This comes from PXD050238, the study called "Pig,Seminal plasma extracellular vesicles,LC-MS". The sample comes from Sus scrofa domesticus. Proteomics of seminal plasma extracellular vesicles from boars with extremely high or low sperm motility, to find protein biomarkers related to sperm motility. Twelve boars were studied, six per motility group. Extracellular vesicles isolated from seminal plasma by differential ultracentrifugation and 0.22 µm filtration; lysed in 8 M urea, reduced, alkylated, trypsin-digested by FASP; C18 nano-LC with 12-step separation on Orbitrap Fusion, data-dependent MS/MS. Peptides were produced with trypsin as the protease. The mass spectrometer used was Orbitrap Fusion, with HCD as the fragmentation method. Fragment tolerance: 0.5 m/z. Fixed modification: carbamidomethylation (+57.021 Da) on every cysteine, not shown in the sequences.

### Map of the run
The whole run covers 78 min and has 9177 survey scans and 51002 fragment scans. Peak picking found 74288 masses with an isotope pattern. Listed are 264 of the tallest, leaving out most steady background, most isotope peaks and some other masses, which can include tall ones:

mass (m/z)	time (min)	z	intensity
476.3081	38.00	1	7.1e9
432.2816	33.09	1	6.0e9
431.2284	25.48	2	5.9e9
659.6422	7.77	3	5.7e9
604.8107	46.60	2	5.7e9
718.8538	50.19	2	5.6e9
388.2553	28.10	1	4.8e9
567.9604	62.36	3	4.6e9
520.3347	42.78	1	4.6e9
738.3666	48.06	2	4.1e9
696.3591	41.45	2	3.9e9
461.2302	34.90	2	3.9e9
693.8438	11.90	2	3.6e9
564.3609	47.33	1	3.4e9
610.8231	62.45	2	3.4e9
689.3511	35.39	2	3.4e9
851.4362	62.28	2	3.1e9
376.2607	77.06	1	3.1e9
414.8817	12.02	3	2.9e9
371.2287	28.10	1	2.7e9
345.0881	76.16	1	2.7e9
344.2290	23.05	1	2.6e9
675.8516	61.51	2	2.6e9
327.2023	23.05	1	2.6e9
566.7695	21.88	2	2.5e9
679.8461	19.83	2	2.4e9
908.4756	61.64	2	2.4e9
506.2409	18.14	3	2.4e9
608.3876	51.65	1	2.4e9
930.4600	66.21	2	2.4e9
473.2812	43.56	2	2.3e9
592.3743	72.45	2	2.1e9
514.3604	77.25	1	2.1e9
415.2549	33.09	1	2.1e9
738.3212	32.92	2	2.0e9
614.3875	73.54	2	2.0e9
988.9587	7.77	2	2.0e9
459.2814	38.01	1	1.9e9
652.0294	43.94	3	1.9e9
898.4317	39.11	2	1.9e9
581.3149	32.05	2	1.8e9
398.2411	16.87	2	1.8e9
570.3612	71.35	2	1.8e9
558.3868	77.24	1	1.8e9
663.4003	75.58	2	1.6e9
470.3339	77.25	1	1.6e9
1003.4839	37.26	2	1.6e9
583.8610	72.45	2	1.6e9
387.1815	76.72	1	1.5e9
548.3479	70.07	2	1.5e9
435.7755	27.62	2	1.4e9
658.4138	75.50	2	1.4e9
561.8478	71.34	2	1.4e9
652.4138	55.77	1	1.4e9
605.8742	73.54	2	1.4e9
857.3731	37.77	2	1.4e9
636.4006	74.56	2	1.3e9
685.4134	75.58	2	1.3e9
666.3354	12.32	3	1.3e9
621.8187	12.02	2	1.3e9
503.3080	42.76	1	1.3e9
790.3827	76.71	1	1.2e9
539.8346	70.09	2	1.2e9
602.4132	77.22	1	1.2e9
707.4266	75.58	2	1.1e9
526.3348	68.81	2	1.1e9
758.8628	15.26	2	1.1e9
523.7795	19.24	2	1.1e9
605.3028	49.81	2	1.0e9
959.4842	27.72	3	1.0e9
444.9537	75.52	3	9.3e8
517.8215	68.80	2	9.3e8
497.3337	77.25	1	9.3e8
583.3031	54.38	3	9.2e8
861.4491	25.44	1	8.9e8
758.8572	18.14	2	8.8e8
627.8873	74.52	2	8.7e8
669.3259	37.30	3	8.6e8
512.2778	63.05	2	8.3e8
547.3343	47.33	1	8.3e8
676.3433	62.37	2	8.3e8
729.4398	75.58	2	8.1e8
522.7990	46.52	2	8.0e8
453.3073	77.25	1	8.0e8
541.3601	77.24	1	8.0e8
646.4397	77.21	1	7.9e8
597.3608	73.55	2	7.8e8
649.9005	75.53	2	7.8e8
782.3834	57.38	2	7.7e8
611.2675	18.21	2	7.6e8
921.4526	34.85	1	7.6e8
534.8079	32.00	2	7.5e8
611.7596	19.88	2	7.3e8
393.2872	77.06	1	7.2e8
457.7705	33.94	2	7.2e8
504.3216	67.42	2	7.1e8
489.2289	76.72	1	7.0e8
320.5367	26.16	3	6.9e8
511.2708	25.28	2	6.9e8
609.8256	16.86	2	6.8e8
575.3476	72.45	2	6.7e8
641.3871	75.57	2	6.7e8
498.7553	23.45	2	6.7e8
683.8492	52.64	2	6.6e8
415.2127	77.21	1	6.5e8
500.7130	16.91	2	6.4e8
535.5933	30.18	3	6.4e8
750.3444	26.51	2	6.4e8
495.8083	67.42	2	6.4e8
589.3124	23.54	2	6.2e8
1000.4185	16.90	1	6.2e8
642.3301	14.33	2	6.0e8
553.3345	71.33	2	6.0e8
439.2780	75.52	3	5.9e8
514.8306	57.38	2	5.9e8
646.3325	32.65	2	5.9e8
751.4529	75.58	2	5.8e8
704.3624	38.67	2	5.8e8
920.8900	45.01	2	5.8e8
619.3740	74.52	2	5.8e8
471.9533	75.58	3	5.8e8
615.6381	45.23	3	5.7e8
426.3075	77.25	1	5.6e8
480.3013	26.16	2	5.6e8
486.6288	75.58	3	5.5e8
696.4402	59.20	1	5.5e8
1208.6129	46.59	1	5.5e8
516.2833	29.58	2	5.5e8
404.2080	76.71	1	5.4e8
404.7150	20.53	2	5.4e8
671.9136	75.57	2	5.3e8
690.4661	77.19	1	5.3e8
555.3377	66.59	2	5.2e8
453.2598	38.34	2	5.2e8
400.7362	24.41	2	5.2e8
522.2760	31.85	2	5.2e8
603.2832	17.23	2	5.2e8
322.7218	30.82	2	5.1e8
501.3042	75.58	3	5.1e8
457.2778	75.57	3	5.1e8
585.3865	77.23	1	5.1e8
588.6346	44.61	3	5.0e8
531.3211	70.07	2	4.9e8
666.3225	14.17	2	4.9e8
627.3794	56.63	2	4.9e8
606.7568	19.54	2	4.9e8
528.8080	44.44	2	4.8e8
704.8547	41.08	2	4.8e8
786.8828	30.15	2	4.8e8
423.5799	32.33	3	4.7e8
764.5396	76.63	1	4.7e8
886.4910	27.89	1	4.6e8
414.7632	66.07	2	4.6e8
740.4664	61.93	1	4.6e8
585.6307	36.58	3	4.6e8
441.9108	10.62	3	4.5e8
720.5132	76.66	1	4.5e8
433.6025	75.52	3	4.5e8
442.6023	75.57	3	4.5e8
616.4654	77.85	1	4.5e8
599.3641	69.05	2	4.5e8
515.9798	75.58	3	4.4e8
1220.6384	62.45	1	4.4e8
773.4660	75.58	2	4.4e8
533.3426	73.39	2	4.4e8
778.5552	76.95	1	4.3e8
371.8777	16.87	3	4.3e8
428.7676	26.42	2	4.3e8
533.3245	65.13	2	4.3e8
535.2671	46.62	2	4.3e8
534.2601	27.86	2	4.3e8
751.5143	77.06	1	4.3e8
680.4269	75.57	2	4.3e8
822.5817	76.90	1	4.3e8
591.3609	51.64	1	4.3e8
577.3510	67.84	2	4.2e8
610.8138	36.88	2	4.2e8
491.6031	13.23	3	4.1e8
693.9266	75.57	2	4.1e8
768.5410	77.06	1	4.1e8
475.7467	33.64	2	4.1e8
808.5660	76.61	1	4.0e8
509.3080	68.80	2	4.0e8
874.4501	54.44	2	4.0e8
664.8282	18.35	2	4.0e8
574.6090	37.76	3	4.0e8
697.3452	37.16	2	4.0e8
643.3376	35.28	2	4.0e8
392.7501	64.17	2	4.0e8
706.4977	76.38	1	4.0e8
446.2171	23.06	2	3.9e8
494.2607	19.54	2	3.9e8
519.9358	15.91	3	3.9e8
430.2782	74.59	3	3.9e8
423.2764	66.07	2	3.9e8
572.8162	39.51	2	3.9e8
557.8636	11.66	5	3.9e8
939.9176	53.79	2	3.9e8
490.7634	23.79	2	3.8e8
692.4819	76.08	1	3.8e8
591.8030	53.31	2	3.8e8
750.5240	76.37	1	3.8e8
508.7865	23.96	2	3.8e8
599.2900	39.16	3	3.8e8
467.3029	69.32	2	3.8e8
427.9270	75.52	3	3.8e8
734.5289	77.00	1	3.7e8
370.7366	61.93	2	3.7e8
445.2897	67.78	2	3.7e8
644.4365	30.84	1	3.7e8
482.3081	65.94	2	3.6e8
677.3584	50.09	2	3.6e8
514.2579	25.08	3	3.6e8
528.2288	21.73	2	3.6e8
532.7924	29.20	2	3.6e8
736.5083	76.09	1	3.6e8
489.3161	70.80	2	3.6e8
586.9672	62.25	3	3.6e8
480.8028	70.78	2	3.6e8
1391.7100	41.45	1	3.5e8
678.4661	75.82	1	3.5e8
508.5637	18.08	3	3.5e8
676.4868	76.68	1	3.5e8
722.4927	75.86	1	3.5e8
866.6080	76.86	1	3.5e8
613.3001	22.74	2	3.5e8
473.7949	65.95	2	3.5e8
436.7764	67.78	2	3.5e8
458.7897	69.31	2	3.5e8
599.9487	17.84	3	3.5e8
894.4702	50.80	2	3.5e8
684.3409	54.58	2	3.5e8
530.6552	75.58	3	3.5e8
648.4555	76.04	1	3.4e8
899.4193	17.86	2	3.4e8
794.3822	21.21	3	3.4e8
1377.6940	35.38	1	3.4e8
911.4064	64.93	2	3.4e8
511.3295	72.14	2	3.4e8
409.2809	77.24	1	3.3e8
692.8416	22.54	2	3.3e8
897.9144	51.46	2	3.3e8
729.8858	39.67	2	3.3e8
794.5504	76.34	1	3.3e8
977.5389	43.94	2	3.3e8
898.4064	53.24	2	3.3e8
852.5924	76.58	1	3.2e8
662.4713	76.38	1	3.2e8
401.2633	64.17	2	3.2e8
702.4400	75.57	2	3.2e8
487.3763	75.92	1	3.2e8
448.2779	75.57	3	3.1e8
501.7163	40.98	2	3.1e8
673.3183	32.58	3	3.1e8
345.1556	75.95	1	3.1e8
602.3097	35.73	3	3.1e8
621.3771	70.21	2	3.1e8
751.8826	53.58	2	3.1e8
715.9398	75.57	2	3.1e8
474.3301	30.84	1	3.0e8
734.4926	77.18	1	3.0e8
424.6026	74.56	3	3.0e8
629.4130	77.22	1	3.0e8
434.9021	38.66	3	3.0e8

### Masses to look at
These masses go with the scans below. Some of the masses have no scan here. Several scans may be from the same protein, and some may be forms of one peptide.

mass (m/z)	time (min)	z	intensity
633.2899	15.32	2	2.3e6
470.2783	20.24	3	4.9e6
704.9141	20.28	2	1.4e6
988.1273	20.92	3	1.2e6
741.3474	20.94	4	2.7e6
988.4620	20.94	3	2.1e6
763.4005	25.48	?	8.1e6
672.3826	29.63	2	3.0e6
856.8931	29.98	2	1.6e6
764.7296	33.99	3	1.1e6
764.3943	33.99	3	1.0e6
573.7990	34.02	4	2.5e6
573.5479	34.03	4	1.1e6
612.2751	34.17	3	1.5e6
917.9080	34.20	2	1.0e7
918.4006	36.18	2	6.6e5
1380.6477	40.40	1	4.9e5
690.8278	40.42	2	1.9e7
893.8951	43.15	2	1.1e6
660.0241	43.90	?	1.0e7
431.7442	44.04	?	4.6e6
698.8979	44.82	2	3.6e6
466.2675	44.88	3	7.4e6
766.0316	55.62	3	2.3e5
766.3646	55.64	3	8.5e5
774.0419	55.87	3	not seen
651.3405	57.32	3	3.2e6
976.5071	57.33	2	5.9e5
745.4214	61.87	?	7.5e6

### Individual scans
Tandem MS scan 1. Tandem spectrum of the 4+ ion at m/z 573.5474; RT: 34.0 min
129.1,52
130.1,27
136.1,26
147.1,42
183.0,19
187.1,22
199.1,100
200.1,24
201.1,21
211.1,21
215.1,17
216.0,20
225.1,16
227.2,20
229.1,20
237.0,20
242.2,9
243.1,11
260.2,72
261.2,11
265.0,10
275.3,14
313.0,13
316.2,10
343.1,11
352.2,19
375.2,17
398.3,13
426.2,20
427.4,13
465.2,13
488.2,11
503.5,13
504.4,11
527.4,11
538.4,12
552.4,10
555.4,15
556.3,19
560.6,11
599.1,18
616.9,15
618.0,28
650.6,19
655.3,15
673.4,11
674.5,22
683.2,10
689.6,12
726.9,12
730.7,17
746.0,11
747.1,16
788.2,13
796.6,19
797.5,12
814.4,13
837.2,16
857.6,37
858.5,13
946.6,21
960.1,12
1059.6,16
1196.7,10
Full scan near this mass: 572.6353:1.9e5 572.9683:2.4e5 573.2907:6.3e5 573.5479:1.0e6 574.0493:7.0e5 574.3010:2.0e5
Ions assigned: 199.1: a(2)+ | 260.2: y(2)+ | 129.1: y(1)-H2O+ | 147.1: y(1)+ | 857.6: y(15)++ | 946.6: y(8)+ | 227.2: b(2)+ | 599.1: y(10)++ | 730.7: b(13)++ | 375.2: y(3)+ | 1059.6: y(9)+ | 616.9: b(11)++ | 814.4: y(7)-NH3+ or y(14)++ | 726.9: y(19)+++ | 488.2: y(4)+ | 673.4: b(12)++ | 1196.7: y(10)+ | 242.2: y(2)-H2O+
ID: LLDVHSSNTQHLDQQSLDLK
Estimated confidence: very strong
Not ruled out: none found

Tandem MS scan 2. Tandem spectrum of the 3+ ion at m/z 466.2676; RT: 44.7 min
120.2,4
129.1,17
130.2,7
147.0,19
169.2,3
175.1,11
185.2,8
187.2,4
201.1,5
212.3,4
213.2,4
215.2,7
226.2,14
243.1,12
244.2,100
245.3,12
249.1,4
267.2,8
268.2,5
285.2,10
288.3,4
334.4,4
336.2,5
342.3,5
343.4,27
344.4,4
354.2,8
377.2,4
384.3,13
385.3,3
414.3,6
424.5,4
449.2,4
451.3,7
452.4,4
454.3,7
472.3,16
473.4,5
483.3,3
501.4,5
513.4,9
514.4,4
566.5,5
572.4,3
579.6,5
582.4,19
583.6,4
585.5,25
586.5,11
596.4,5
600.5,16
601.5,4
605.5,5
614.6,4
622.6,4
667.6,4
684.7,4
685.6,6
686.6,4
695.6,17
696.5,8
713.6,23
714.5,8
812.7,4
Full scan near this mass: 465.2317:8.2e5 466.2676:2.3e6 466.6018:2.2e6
Ions assigned: 244.2: y(2)+ | 343.4: y(3)+ | 585.5: y(5)+ | 713.6: b(6)+ | 582.4: b(5)-H2O+ | 147.0: y(1)+ | 695.6: b(6)-H2O+ | 129.1: y(1)-H2O+ | 600.5: b(5)+ | 472.3: y(4)+ | 226.2: y(2)-H2O+ | 384.3: b(3)+ | 586.5: y(5)+ 13C | 513.4: b(4)+ | 714.5: b(6)+ 13C | 696.5: b(6)-H2O+ 13C | 473.4: y(4)+ 13C | 684.7: y(6)+ | 583.6: b(5)-H2O+ 13C | 812.7: b(7)+ | 601.5: b(5)+ 13C | 120.2: immonium F | 514.4: b(4)+ 13C | 385.3: b(3)+ 13C
ID: VFHESLVLEVPK
Estimated confidence: very strong
Not ruled out: none found

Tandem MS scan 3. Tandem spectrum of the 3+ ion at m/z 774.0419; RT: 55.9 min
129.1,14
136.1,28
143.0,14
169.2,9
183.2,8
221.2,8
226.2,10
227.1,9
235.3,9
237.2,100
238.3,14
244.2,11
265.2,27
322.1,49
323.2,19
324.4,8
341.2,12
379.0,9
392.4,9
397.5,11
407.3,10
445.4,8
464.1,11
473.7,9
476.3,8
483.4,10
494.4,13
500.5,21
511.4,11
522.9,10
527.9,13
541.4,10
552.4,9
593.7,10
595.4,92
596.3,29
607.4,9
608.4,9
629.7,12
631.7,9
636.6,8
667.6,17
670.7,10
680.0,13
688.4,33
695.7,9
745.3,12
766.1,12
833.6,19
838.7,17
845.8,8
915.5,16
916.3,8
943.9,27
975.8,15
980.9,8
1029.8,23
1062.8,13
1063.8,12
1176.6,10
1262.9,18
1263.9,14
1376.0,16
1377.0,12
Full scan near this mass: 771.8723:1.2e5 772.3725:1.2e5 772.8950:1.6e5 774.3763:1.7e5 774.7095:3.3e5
Ions assigned: 237.2: a(2)+ | 595.4: y(4)+ | 322.1: b(3)+ | 688.4: y(11)++ | 596.3: y(4)+ 13C | 943.9: y(16)++ | 265.2: b(2)+ | 1262.9: y(10)+ | 838.7: y(6)+ | 1376.0: y(11)+ | 975.8: y(7)+ | 1263.9: y(10)+ 13C | 1062.8: y(8)+ | 745.3: y(12)++ | 1377.0: y(11)+ 13C
ID: TYGLGPENIISLSHQDPCYR
Estimated confidence: very strong
Not ruled out: none found

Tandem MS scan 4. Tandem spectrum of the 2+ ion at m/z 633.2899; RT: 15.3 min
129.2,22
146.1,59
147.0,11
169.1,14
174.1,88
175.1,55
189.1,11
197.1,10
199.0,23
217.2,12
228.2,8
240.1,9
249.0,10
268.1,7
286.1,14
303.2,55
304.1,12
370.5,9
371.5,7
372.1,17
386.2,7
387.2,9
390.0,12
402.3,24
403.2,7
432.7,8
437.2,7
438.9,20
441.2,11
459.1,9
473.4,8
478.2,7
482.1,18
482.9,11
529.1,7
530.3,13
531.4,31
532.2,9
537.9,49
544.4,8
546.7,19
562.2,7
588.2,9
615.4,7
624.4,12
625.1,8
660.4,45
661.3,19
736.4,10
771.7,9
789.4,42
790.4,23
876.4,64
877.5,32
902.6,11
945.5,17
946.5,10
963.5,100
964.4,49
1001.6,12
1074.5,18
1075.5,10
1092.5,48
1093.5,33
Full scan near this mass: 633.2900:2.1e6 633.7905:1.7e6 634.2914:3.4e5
Ions assigned: 963.5: y(8)+ | 174.1: b(1)+ | 876.4: y(7)+ | 146.1: a(1)+ | 303.2: y(2)+ or b(2)+ | 964.4: y(8)+ 13C | 1092.5: y(9)+ | 660.4: y(5)+ | 789.4: y(6)+ | 1093.5: y(9)+ 13C | 877.5: y(7)+ 13C | 531.4: y(4)+ | 402.3: y(3)+ | 790.4: y(6)+ 13C | 438.9: y(7)++ | 661.3: y(5)+ 13C | 546.7: y(9)++ or b(9)++ | 1074.5: y(9)-H2O+ or b(9)-NH3+ | 372.1: b(3)-H2O+ | 286.1: y(2)-NH3+ or b(2)-NH3+ | 624.4: precursor-H2O++ | 459.1: b(4)-H2O+ | 588.2: b(5)-H2O+ | 532.2: y(4)+ 13C | 473.4: y(8)-H2O++ | 386.2: y(6)-H2O++ | 403.2: y(3)+ 13C
ID: (ac)-MESSEEEVKR
Estimated confidence: very strong
Not ruled out: none found

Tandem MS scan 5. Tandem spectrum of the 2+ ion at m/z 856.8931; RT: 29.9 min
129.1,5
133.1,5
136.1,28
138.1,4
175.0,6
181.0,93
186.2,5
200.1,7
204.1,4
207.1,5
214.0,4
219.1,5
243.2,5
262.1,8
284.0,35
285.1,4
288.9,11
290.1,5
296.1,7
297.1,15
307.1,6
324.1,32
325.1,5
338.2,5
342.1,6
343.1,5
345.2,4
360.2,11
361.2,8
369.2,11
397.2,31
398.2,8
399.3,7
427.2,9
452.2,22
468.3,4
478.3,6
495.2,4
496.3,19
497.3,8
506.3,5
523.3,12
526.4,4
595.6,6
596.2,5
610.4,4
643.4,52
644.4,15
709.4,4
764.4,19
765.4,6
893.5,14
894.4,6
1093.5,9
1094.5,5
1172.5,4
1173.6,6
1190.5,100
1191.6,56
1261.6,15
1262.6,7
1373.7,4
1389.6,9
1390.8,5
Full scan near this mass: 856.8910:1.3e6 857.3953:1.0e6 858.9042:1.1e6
Ions assigned: 1190.5: y(11)+ | 1191.6: y(11)+ 13C | 324.1: b(2)+ | 452.2: b(3)+ | 764.4: y(7)+ | 1261.6: y(12)+ | 893.5: y(8)+ | 523.3: b(4)+ | 1389.6: y(13)+ | 1093.5: y(10)+ | 262.1: y(2)+ | 1262.6: y(12)+ 13C | 296.1: a(2)+ | 175.0: y(1)+ | 765.4: y(7)+ 13C | 1173.6: y(11)-NH3+ | 894.4: y(8)+ 13C | 506.3: b(4)-NH3+ | 1094.5: y(10)+ 13C | 1172.5: y(11)-H2O+ | 495.2: a(4)+
ID: YCQAPSLEGTCAISR
Estimated confidence: very strong
Not ruled out: none found

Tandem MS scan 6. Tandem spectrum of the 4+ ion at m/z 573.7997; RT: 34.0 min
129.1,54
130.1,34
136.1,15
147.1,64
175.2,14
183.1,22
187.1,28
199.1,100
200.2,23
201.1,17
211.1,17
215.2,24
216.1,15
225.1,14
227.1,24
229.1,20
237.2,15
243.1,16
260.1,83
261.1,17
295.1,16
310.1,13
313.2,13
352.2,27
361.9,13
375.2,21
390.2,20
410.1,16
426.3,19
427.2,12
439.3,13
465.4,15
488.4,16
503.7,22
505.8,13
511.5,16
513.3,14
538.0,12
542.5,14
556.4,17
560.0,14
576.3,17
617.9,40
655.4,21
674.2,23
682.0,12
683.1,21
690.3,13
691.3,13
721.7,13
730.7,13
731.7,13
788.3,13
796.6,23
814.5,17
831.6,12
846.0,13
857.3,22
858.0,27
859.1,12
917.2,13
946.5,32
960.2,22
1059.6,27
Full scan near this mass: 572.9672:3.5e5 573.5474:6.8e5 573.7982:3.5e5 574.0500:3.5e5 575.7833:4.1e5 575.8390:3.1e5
Ions assigned: 199.1: a(2)+ | 260.1: y(2)+ | 147.1: y(1)+ | 129.1: y(1)-H2O+ | 617.9: y(16)+++ | 946.5: y(8)+ | 1059.6: y(9)+ | 352.2: y(6)++ | 227.1: b(2)+ | 375.2: y(3)+ | 488.4: y(4)+ | 831.6: y(7)+
ID: LLDVHSSNTQHLDQQSLDLK isolated at M+1
Estimated confidence: very strong
Not ruled out: none found

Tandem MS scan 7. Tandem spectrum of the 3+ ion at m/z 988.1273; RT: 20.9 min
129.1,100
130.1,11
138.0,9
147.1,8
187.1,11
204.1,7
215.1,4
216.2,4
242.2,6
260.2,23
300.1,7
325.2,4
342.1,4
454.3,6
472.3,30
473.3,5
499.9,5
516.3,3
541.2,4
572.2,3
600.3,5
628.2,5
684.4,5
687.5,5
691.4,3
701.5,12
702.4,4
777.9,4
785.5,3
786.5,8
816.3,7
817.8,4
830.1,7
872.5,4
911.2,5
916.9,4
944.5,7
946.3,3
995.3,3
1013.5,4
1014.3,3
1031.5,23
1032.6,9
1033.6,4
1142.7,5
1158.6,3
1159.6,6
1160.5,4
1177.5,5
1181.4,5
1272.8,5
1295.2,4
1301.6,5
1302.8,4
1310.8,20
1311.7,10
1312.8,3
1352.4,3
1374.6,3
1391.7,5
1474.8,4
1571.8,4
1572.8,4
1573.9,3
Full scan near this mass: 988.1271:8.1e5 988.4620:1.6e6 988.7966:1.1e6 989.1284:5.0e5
Ions assigned: 129.1: y(1)-H2O+ | 472.3: y(4)+ | 1031.5: y(9)+ | 260.2: y(2)+ | 1310.8: y(24)++ | 701.5: y(6)+ | 187.1: a(2)+ | 1032.6: y(9)+ 13C | 147.1: y(1)+ | 786.5: y(14)++ | 816.3: y(7)+ | 944.5: y(8)+ | 830.1: y(15)++ | 1159.6: y(10)+ | 454.3: y(4)-H2O+ | 242.2: y(2)-H2O+ | 1272.8: y(11)+ | 473.3: y(4)+ 13C | 600.3: y(5)+ | 1301.6: y(24)-H2O++ | 1391.7: b(13)+ | 872.5: b(8)+ | 215.1: b(2)+ | 1572.8: y(14)+ 13C | 702.4: y(6)+ 13C | 325.2: b(3)-H2O+ | 1571.8: y(14)+ | 1474.8: y(13)+ | 1013.5: y(9)-H2O+ | 1160.5: y(10)+ 13C | 785.5: b(7)+ | 516.3: y(9)++
ID: DVKPEDTSCGSQSPSDLQSQDTKPDLK
Estimated confidence: very strong
Not ruled out: none found

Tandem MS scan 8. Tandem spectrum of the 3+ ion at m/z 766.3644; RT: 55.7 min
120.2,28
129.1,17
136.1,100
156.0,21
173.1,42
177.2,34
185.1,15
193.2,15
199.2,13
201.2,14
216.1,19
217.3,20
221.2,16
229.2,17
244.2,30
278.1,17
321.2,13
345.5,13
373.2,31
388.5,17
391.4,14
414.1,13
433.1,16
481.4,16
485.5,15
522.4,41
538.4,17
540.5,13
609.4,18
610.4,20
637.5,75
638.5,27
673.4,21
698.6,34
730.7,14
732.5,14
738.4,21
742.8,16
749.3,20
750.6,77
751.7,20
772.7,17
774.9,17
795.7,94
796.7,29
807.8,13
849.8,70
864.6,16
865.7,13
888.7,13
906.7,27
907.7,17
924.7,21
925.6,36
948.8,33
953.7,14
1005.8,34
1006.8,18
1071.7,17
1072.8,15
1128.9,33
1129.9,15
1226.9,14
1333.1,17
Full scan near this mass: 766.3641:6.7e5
Ions assigned: 136.1: immonium Y | 795.7: y(8)+ | 750.6: b(7)+ | 637.5: y(6)+ or b(6)+ | 849.8: b(8)+ | 522.4: y(5)+ | 1005.8: b(10)+ | 948.8: b(9)+ | 1128.9: y(11)+ | 796.7: y(8)+ 13C | 120.2: immonium F | 906.7: y(9)-H2O+ | 738.4: y(7)+ | 924.7: y(9)+ | 217.3: y(2)-NH3+ | 1006.8: b(10)+ 13C | 907.7: y(9)-H2O+ 13C | 1071.7: y(10)+ | 538.4: b(5)+ | 229.2: b(2)+ | 481.4: b(4)+ | 742.8: b(14)-H2O++ | 1129.9: y(11)+ 13C | 321.2: y(3)+
ID: DLDHGVLVVGYGFEGTDSNSSK isolated at M+1
Estimated confidence: very strong
Not ruled out: none found

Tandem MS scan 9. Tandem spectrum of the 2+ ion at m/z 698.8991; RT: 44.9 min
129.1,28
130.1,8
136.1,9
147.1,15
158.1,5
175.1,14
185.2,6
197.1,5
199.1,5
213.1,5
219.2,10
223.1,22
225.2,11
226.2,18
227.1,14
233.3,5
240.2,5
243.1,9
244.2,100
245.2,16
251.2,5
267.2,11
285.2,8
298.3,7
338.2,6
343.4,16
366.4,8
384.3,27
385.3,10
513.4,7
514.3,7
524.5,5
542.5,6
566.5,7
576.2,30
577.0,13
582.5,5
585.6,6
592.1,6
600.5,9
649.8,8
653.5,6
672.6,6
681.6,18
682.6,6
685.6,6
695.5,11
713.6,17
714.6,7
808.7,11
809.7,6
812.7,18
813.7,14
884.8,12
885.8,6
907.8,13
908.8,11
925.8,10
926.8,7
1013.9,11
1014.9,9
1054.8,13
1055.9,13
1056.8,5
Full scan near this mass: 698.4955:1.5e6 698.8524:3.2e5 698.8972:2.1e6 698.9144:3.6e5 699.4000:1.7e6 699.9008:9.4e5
The same neutral mass as scan 2, in a different charge state and at about the same time. Shared peaks include that scan's b(4)+, b(5)+, b(6)+, b(7)+, y(1)+, y(2)+, y(3)+ and y(5)+.
Ions assigned: 244.2: y(2)+ | 576.2: y(10)++ | 384.3: b(3)+ | 812.7: b(7)+ | 226.2: y(2)-H2O+ | 713.6: b(6)+ | 343.4: y(3)+ | 147.1: y(1)+ | 907.8: b(8)-H2O+ | 1054.8: b(9)+ | 884.8: y(8)+ | 695.5: b(6)-H2O+ | 1013.9: y(9)+ | 219.2: a(2)+ | 385.3: b(3)+ 13C | 925.8: b(8)+ | 600.5: b(5)+ | 1014.9: y(9)+ 13C | 649.8: y(11)++ | 366.4: b(3)-H2O+ | 513.4: b(4)+ | 926.8: b(8)+ 13C | 714.6: b(6)+ 13C | 585.6: y(5)+ | 685.6: a(6)+ | 885.8: y(8)+ 13C | 582.5: b(5)-H2O+
ID: VFHESLVLEVPK
Estimated confidence: very strong
Not ruled out: none found

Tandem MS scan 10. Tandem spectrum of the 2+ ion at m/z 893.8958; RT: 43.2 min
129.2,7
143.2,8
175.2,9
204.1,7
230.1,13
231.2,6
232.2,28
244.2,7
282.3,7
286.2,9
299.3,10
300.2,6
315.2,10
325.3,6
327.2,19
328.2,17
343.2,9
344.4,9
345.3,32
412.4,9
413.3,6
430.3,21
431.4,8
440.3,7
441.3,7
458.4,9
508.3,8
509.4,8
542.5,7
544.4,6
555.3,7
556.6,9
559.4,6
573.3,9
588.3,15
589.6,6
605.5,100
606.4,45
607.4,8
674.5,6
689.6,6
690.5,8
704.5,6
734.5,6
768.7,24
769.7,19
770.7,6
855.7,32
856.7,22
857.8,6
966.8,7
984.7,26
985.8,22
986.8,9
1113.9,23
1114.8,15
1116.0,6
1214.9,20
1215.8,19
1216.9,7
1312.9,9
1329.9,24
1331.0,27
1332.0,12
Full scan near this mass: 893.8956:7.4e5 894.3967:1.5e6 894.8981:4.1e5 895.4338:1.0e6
Ions assigned: 605.5: y(5)+ | 606.4: y(5)+ 13C | 855.7: y(7)+ | 345.3: b(4)+ | 232.2: y(2)+ | 984.7: y(8)+ | 1329.9: y(11)+ | 768.7: y(6)+ | 1113.9: y(9)+ | 856.7: y(7)+ 13C | 430.3: a(5)+ | 1214.9: y(10)+ | 327.2: b(4)-H2O+ | 1215.8: y(10)+ 13C | 1114.8: y(9)+ 13C | 175.2: y(1)+ | 556.6: b(6)-NH3+ | 458.4: b(5)+ | 573.3: b(6)+ | 1312.9: y(11)-NH3+ | 508.3: y(4)+ | 555.3: b(6)-H2O+ | 440.3: b(5)-H2O+ | 966.8: y(8)-H2O+ | 674.5: b(7)+
ID: DN(deam)GGLDTEESYPYLGR
Estimated confidence: strong
Not ruled out: none found

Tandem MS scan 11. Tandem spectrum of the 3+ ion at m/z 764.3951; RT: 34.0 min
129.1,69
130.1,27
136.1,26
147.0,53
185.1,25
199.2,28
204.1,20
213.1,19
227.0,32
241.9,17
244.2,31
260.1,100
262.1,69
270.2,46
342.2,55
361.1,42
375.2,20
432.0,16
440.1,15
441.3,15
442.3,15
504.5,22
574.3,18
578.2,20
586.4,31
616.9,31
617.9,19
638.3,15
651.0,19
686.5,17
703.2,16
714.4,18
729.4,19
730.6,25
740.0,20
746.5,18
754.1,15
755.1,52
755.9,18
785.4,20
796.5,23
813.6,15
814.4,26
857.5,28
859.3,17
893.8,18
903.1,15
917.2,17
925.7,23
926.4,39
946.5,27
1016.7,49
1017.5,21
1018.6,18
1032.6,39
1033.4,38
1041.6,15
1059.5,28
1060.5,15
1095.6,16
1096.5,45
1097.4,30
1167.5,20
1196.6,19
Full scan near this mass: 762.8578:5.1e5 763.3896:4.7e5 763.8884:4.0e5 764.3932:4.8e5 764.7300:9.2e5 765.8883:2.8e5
The same neutral mass as scan 1, in a different charge state and at about the same time. Shared peaks include that scan's b(11)++, y(1)+, y(2)+, y(3)+, y(8)+, y(9)+, y(10)+ and y(15)++.
Ions assigned: 260.1: y(2)+ | 129.1: y(1)-H2O+ | 342.2: b(3)+ | 147.0: y(1)+ | 1016.7: b(18)++ | 926.4: y(16)++ | 227.0: b(2)+ | 616.9: b(11)++ | 1059.5: y(9)+ | 857.5: y(15)++ | 199.2: a(2)+ | 946.5: y(8)+ | 375.2: y(3)+ | 578.2: b(5)+ | 1196.6: y(10)+ | 703.2: y(6)+ | 1095.6: b(10)+ | 441.3: b(4)+ | 1060.5: y(9)+ 13C
ID: LLDVHSSNTQHLDQQSLDLK
Estimated confidence: very strong
Not ruled out: none found

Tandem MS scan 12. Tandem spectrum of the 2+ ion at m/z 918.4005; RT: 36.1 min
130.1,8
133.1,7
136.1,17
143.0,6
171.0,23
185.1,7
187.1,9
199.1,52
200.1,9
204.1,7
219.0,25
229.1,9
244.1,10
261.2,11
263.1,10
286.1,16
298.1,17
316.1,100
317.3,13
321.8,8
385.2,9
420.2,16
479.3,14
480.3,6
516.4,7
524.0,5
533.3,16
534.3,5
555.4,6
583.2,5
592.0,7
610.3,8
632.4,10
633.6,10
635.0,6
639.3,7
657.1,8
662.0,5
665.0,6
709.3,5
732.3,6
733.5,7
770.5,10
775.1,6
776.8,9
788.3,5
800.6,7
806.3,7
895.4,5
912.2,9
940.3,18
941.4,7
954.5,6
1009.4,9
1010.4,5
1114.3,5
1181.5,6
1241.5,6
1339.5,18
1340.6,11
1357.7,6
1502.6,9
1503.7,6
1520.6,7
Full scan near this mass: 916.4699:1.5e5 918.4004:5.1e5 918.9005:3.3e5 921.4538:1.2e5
Ions assigned: 316.1: y(3)+ | 219.0: y(2)+ | 1339.5: b(13)-H2O+ | 940.3: b(8)+ | 298.1: y(3)-H2O+ | 136.1: immonium Y | 479.3: y(4)+ | 1340.6: b(13)-H2O+ 13C | 244.1: b(2)+ | 770.5: b(6)+ | 1009.4: y(10)+ or b(9)-H2O+ | 1502.6: b(14)-H2O+ | 610.3: b(5)+ | 1520.6: b(14)+ | 941.4: b(8)+ 13C | 1181.5: b(11)-H2O+ | 1357.7: b(13)+
ID: DQNN(deam)HCGISTAASYPTV
Estimated confidence: weak
Not ruled out: DQN(deam)NHCGISTAASYPTV, weak
Positional isomers that this scan does not fully resolve.

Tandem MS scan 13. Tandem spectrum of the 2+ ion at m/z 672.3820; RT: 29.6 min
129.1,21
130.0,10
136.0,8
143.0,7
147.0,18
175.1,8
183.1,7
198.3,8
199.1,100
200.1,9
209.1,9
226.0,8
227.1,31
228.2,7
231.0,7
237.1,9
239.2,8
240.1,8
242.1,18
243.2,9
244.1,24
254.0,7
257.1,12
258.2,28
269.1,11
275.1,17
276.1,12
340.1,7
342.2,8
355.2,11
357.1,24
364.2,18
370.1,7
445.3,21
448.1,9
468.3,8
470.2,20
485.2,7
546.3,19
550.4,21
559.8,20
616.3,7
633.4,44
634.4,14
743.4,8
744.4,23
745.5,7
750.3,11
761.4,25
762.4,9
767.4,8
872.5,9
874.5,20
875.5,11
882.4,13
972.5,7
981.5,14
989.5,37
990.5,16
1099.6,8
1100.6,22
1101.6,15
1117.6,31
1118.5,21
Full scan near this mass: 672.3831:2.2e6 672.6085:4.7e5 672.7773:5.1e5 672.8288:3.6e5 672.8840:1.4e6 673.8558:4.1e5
Ions assigned: 199.1: a(2)+ | 633.4: y(6)+ | 989.5: y(9)+ | 227.1: b(2)+ | 1117.6: y(10)+ | 258.2: y(2)-NH3+ | 761.4: y(7)+ | 744.4: y(7)-NH3+ | 1100.6: y(10)-NH3+ | 1118.5: y(10)+ 13C | 445.3: y(4)+ | 129.1: y(1)-H2O+ | 874.5: y(8)+ | 470.2: b(4)+ | 546.3: y(5)+ | 147.0: y(1)+ | 275.1: y(2)+ | 990.5: y(9)+ 13C | 1101.6: y(10)-NH3+ 13C | 634.4: y(6)+ 13C | 882.4: b(8)-NH3+ | 257.1: y(2)-H2O+ | 875.5: y(8)+ 13C | 355.2: b(3)+ | 209.1: b(2)-H2O+ | 762.4: y(7)+ 13C | 743.4: y(7)-H2O+ | 1099.6: y(10)-H2O+ | 616.3: y(6)-NH3+ | 972.5: y(9)-NH3+ | 745.5: y(7)-NH3+ 13C
ID: LIQDLQSTGIQK
Estimated confidence: very strong
Not ruled out: none found

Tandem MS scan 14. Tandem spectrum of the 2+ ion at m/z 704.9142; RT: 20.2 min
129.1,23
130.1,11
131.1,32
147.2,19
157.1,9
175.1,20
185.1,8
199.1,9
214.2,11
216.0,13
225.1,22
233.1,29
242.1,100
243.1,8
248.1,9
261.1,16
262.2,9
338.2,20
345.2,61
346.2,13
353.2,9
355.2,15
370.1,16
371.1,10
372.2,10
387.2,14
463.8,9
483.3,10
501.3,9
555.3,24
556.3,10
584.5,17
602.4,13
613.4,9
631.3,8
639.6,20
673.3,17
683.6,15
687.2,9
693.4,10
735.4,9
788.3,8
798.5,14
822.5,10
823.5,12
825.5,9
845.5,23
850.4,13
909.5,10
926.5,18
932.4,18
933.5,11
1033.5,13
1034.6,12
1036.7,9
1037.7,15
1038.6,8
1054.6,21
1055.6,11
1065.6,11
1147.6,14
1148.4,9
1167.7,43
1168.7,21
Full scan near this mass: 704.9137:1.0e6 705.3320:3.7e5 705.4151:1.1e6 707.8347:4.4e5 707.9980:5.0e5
Ions assigned: 242.1: b(2)+ | 345.2: y(3)+ | 1167.7: y(10)+ | 555.3: y(5)+ | 129.1: y(1)-H2O+ | 225.1: b(2)-NH3+ | 1054.6: y(9)+ | 1168.7: y(10)+ 13C | 338.2: b(3)-NH3+ | 147.2: y(1)+ | 926.5: y(8)+ | 584.5: y(10)++ | 355.2: b(3)+ | 798.5: y(7)+ | 1055.6: y(9)+ 13C | 214.2: a(2)+ | 556.3: y(5)+ 13C | 483.3: b(4)+ | 909.5: y(8)-NH3+ | 463.8: y(8)++ | 248.1: y(2)+
ID: IQLQQDKPLPTK
Estimated confidence: very strong
Not ruled out: none found

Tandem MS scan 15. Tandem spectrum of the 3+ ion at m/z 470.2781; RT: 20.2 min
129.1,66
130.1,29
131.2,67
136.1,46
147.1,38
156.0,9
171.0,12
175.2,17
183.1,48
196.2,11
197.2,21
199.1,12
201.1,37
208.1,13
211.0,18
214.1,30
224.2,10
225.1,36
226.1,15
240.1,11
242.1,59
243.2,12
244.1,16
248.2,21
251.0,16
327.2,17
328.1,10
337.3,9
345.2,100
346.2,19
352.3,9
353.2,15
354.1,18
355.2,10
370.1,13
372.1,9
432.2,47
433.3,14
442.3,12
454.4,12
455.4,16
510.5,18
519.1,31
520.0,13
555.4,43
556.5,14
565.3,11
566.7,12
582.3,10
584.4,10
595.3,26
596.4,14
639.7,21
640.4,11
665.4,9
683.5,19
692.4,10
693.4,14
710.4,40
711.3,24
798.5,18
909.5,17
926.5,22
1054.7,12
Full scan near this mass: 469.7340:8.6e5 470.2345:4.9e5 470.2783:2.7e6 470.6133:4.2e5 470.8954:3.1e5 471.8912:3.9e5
Same neutral mass as scan 14, at another charge and at about the same time. The peaks in common include scan 14's y(1)+, y(2)+, y(3)+, y(5)+, y(7)+, y(8)+, y(9)+ and y(10)++.
Ions assigned: 345.2: y(3)+ | 129.1: y(1)-H2O+ | 242.1: b(2)+ | 555.4: y(5)+ | 147.1: y(1)+ | 214.1: a(2)+ | 926.5: y(8)+ | 248.2: y(2)+ | 683.5: y(6)+ | 798.5: y(7)+ | 327.2: y(3)-H2O+ or a(3)+ | 556.5: y(5)+ 13C | 1054.7: y(9)+ | 224.2: b(2)-H2O+ | 584.4: y(10)++
ID: IQLQQDKPLPTK
Estimated confidence: very strong
Not ruled out: none found

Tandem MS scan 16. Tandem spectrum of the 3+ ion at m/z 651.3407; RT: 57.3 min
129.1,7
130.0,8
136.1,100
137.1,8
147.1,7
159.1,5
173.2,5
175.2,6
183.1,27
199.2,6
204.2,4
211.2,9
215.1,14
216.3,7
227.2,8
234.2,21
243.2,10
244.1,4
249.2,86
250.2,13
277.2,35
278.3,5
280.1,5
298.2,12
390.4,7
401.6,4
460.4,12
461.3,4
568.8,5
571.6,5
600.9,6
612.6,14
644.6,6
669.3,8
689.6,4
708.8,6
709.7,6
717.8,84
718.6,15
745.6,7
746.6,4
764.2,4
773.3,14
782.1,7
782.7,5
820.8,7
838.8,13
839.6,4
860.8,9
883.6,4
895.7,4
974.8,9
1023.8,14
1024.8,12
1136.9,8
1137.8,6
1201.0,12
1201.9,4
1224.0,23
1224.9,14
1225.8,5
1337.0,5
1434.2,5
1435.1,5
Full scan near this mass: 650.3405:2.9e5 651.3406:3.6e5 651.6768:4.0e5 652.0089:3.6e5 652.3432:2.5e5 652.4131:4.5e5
Ions assigned: 136.1: immonium Y | 249.2: a(2)+ | 717.8: y(12)++ | 277.2: b(2)+ | 1224.0: y(10)+ | 234.2: y(2)+ | 1224.9: y(10)+ 13C | 773.3: y(13)-H2O++ | 1023.8: y(8)+ | 612.6: y(10)++ | 838.8: y(14)++ | 460.4: y(4)+ | 1024.8: y(8)+ 13C | 860.8: y(7)+ | 669.3: y(11)++ | 1136.9: y(9)+ | 390.4: b(3)+ | 782.1: y(13)++ | 745.6: y(6)+ | 708.8: y(12)-H2O++ | 1137.8: y(9)+ 13C | 1435.1: y(12)+ 13C | 1434.2: y(12)+ | 571.6: y(5)-H2O+ | 1337.0: y(11)+ | 461.3: y(4)+ 13C | 746.6: y(6)+ 13C
ID: YLLEPLSLYDREPESK
Estimated confidence: very strong
Not ruled out: none found

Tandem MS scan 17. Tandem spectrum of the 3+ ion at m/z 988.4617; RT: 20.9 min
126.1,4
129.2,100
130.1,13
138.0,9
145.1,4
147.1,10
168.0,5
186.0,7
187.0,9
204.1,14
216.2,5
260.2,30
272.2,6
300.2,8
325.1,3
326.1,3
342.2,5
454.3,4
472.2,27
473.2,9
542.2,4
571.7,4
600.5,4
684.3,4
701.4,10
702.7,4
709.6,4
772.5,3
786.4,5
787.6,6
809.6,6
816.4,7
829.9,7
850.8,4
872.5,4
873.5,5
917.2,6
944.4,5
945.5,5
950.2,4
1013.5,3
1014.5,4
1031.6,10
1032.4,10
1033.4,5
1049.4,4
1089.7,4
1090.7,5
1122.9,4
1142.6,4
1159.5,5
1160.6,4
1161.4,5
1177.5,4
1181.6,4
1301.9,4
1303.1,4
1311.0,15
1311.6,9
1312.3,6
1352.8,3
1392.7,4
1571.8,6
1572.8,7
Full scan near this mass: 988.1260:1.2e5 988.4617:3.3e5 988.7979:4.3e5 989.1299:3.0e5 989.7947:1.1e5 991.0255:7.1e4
Ions assigned: 129.2: y(1)-H2O+ | 260.2: y(2)+ | 472.2: y(4)+ | 1311.0: y(24)++ | 1032.4: b(9)+ | 701.4: y(6)+ | 1031.6: y(9)+ | 147.1: y(1)+ | 473.2: y(4)+ 13C | 187.0: a(2)+ | 816.4: y(7)+ | 829.9: y(15)++ | 1571.8: y(14)+ | 944.4: y(8)+ | 1033.4: b(9)+ 13C | 786.4: y(14)++ | 684.3: b(6)+ | 600.5: y(5)+ | 1142.6: y(10)-NH3+ | 454.3: y(4)-H2O+ | 1089.7: y(20)++ | 872.5: b(8)+ | 1013.5: y(9)-H2O+
ID: DVKPEDTSCGSQSPSDLQSQDTKPDLK isolated at M+1
Estimated confidence: very strong
Not ruled out: none found

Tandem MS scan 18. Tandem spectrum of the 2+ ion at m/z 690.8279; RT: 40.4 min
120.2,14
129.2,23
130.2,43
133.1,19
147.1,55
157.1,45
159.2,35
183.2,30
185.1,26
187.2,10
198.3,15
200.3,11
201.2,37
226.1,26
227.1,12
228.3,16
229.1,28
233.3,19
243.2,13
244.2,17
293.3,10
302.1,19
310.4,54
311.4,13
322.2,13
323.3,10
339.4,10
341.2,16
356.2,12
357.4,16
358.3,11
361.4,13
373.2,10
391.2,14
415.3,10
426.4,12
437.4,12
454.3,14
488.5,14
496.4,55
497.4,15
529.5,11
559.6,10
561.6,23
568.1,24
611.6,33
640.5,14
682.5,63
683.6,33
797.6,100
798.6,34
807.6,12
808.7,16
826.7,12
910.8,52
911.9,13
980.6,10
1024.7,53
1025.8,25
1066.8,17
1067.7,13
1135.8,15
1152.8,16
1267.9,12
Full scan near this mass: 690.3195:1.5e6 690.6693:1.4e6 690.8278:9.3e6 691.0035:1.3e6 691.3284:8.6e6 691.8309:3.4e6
Ions assigned: 797.6: y(6)+ | 682.5: y(5)+ | 496.4: y(3)+ | 147.1: y(1)+ | 310.4: y(2)+ | 1024.7: y(8)+ | 910.8: y(7)+ | 201.2: a(2)+ | 159.2: immonium W | 798.6: y(6)+ 13C | 611.6: y(4)+ | 683.6: y(5)+ 13C | 1025.8: y(8)+ 13C | 129.2: y(1)-H2O+ | 1152.8: y(9)+ | 357.4: b(3)+ | 497.4: y(3)+ 13C | 911.9: y(7)+ 13C | 293.3: y(2)-NH3+ | 339.4: b(3)-H2O+
ID: LDQNLDADWYK
Estimated confidence: very strong
Not ruled out: none found

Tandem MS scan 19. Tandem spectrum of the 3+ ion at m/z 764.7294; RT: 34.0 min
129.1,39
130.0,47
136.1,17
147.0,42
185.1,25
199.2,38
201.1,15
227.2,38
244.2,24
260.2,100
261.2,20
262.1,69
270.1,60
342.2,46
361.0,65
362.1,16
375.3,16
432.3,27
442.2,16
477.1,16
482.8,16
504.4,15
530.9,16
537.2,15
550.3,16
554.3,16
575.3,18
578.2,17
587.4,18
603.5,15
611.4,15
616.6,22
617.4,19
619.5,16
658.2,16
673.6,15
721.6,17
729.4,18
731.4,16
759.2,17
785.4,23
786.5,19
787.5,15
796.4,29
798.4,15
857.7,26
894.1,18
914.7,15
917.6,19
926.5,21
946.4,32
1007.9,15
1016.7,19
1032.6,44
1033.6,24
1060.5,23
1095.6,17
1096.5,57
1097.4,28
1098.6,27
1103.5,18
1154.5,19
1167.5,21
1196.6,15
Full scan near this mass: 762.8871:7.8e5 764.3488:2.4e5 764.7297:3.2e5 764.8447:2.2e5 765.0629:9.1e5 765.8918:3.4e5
Ions assigned: 260.2: y(2)+ | 342.2: b(3)+ | 147.0: y(1)+ | 129.1: y(1)-H2O+ | 227.2: b(2)+ | 199.2: a(2)+ | 946.4: y(8)+ | 1016.7: b(18)++ | 575.3: y(5)+ | 578.2: b(5)+ | 1095.6: b(10)+ | 375.3: y(3)+ | 550.3: a(5)+ | 673.6: b(12)++ | 1196.6: y(10)+
ID: LLDVHSSNTQHLDQQSLDLK isolated at M+1
Estimated confidence: strong
Not ruled out: none found

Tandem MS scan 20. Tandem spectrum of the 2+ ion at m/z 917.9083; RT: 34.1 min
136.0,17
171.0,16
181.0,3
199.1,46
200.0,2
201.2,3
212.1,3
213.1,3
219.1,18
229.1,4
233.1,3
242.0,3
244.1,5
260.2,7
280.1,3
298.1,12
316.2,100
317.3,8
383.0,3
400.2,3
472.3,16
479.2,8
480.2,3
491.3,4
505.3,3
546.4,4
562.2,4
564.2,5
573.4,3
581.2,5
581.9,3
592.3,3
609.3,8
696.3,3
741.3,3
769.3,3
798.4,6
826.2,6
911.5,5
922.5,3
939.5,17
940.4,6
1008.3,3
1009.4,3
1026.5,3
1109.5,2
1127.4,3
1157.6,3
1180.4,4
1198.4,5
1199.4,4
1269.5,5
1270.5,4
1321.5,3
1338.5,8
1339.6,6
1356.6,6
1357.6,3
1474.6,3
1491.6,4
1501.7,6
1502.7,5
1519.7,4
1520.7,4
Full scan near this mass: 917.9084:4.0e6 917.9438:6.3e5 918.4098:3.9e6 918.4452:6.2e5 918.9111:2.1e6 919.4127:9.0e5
Ions assigned: 316.2: y(3)+ | 219.1: y(2)+ | 136.0: immonium Y | 939.5: b(8)+ | 472.3: b(4)+ | 298.1: y(3)-H2O+ | 479.2: y(4)+ | 1338.5: b(13)-H2O+ | 609.3: b(5)+ | 826.2: b(7)+ | 1356.6: b(13)+ | 798.4: a(7)+ | 1501.7: b(14)-H2O+ | 940.4: b(8)+ 13C | 1269.5: b(12)+ | 581.2: a(5)+ | 1198.4: b(11)+ | 244.1: b(2)+ | 1519.7: b(14)+ | 1270.5: b(12)+ 13C | 1520.7: b(14)+ 13C | 1491.6: a(14)+ | 1199.4: b(11)+ 13C | 1180.4: b(11)-H2O+ | 480.2: y(4)+ 13C | 769.3: b(6)+ | 201.2: y(2)-H2O+ | 1357.6: b(13)+ 13C | 741.3: a(6)+ | 1026.5: b(9)+ | 1008.3: b(9)-H2O+ | 922.5: b(8)-NH3+ | 1127.4: b(10)+ | 592.3: b(5)-NH3+ | 1109.5: b(10)-H2O+
ID: DQNNHCGISTAASYPTV
Estimated confidence: very strong
Not ruled out: none found

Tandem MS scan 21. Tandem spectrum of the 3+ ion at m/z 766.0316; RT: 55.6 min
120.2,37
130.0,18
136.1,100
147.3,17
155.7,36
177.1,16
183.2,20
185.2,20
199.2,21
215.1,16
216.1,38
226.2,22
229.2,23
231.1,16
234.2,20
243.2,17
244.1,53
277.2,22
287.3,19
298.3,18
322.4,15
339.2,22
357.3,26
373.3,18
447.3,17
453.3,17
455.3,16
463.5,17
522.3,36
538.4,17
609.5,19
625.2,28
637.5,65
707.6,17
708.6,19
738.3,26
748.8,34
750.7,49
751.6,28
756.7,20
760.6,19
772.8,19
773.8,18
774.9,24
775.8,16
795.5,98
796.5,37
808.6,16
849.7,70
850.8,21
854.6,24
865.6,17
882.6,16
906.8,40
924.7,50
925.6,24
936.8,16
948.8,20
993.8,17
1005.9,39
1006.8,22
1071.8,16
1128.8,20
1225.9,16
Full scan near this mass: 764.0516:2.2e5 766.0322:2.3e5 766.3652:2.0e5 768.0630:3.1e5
Ions assigned: 136.1: immonium Y | 795.5: y(8)+ | 849.7: b(8)+ | 637.5: y(6)+ or b(6)+ | 924.7: y(9)+ | 750.7: b(7)+ | 1005.9: b(10)+ | 796.5: y(8)+ 13C | 120.2: immonium F | 522.3: y(5)+ | 738.3: y(7)+ | 925.6: y(9)+ 13C | 229.2: b(2)+ | 1006.8: b(10)+ 13C | 850.8: b(8)+ 13C | 234.2: y(2)+ | 1128.8: y(11)+ | 948.8: b(9)+ | 609.5: a(6)+ | 147.3: y(1)+ | 538.4: b(5)+ | 1225.9: b(12)+ | 1071.8: y(10)+
ID: DLDHGVLVVGYGFEGTDSNSSK
Estimated confidence: very strong
Not ruled out: none found

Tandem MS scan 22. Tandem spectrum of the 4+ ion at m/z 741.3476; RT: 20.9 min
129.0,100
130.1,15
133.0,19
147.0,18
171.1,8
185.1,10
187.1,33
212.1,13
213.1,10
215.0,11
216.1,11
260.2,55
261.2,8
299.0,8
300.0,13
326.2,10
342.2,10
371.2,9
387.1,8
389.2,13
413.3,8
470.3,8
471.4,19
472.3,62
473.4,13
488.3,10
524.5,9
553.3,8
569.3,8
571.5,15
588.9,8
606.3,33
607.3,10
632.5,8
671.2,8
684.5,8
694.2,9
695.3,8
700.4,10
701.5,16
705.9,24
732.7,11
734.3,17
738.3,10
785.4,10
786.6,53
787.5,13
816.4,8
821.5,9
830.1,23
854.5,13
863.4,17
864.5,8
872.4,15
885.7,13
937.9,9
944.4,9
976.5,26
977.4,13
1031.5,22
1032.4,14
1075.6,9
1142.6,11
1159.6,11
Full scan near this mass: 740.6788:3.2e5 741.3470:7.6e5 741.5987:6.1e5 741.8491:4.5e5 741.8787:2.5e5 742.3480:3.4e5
Same neutral mass as scan 7, at another charge and at about the same time. Recurring here: scan 7's y(2)+, y(4)+, y(6)+, y(7)+, y(9)+, y(10)+, y(14)++ and y(15)++.
Ions assigned: 129.0: y(1)-H2O+ | 472.3: y(4)+ | 260.2: y(2)+ | 786.6: y(14)++ | 187.1: a(2)+ | 830.1: y(15)++ | 1031.5: y(9)+ | 147.0: y(1)+ | 701.5: y(6)+ | 872.4: b(8)+ | 854.5: b(8)-H2O+ | 473.4: y(4)+ 13C | 1159.6: y(10)+ | 215.0: b(2)+ | 1142.6: y(10)-NH3+ | 785.4: b(7)+ | 326.2: b(3)-NH3+ | 588.9: b(11)++ | 816.4: y(7)+ | 569.3: b(5)+
ID: DVKPEDTSCGSQSPSDLQSQDTKPDLK
Estimated confidence: very strong
Not ruled out: none found

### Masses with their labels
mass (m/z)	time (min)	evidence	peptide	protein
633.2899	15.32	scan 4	(ac)-MESSEEEVKR	MS4A14
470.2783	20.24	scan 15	IQLQQDKPLPTK	MS4A14
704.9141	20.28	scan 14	IQLQQDKPLPTK	MS4A14
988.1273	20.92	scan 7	DVKPEDTSCGSQSPSDLQSQDTKPDLK	MS4A14
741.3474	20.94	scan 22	DVKPEDTSCGSQSPSDLQSQDTKPDLK	MS4A14
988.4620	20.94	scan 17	DVKPEDTSCGSQSPSDLQSQDTKPDLK isolated at M+1	MS4A14
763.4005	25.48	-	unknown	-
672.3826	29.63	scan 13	LIQDLQSTGIQK	MS4A14
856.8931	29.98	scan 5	YCQAPSLEGTCAISR	MS4A14
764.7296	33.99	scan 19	LLDVHSSNTQHLDQQSLDLK isolated at M+1	MS4A14
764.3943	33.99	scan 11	LLDVHSSNTQHLDQQSLDLK	MS4A14
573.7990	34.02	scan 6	LLDVHSSNTQHLDQQSLDLK isolated at M+1	MS4A14
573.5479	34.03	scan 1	LLDVHSSNTQHLDQQSLDLK	MS4A14
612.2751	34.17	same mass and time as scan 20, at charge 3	DQNNHCGISTAASYPTV	CTSL
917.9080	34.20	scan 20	DQNNHCGISTAASYPTV	CTSL
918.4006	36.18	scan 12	DQNN(deam)HCGISTAASYPTV (site uncertain)	CTSL
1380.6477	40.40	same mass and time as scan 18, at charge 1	LDQNLDADWYK	CTSL
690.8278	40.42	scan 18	LDQNLDADWYK	CTSL
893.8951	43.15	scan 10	DN(deam)GGLDTEESYPYLGR	CTSL
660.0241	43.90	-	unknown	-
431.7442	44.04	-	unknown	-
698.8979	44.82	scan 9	VFHESLVLEVPK	CTSL
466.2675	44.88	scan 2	VFHESLVLEVPK	CTSL
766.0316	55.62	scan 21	DLDHGVLVVGYGFEGTDSNSSK	CTSL
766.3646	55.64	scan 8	DLDHGVLVVGYGFEGTDSNSSK isolated at M+1	CTSL
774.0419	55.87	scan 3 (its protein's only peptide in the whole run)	TYGLGPENIISLSHQDPCYR	Epididymal-specific lipocalin-9 isoform X1 (A0A287A022) (rests on one peptide)
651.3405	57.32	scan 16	YLLEPLSLYDREPESK	MS4A14
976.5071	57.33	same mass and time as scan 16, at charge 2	YLLEPLSLYDREPESK	MS4A14
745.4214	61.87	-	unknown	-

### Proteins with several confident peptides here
- Scans 1, 4, 5, 6, 7, 11, 13, 14, 15, 16, 17, 19 and 22: 7 peptides of Membrane spanning 4-domains A14 (MS4A14, I3LD34). These scans cover residues 1-10, 139-153, 278-293, 330-341, 438-457, 714-740 and 747-758 of its 906 residues.
- Scans 2, 8, 9, 10, 12, 18, 20 and 21: 5 peptides of Procathepsin L (CTSL, Q28944). These scans cover residues 21-31, 105-116, 192-207, 274-295 and 318-334 of its 334 residues.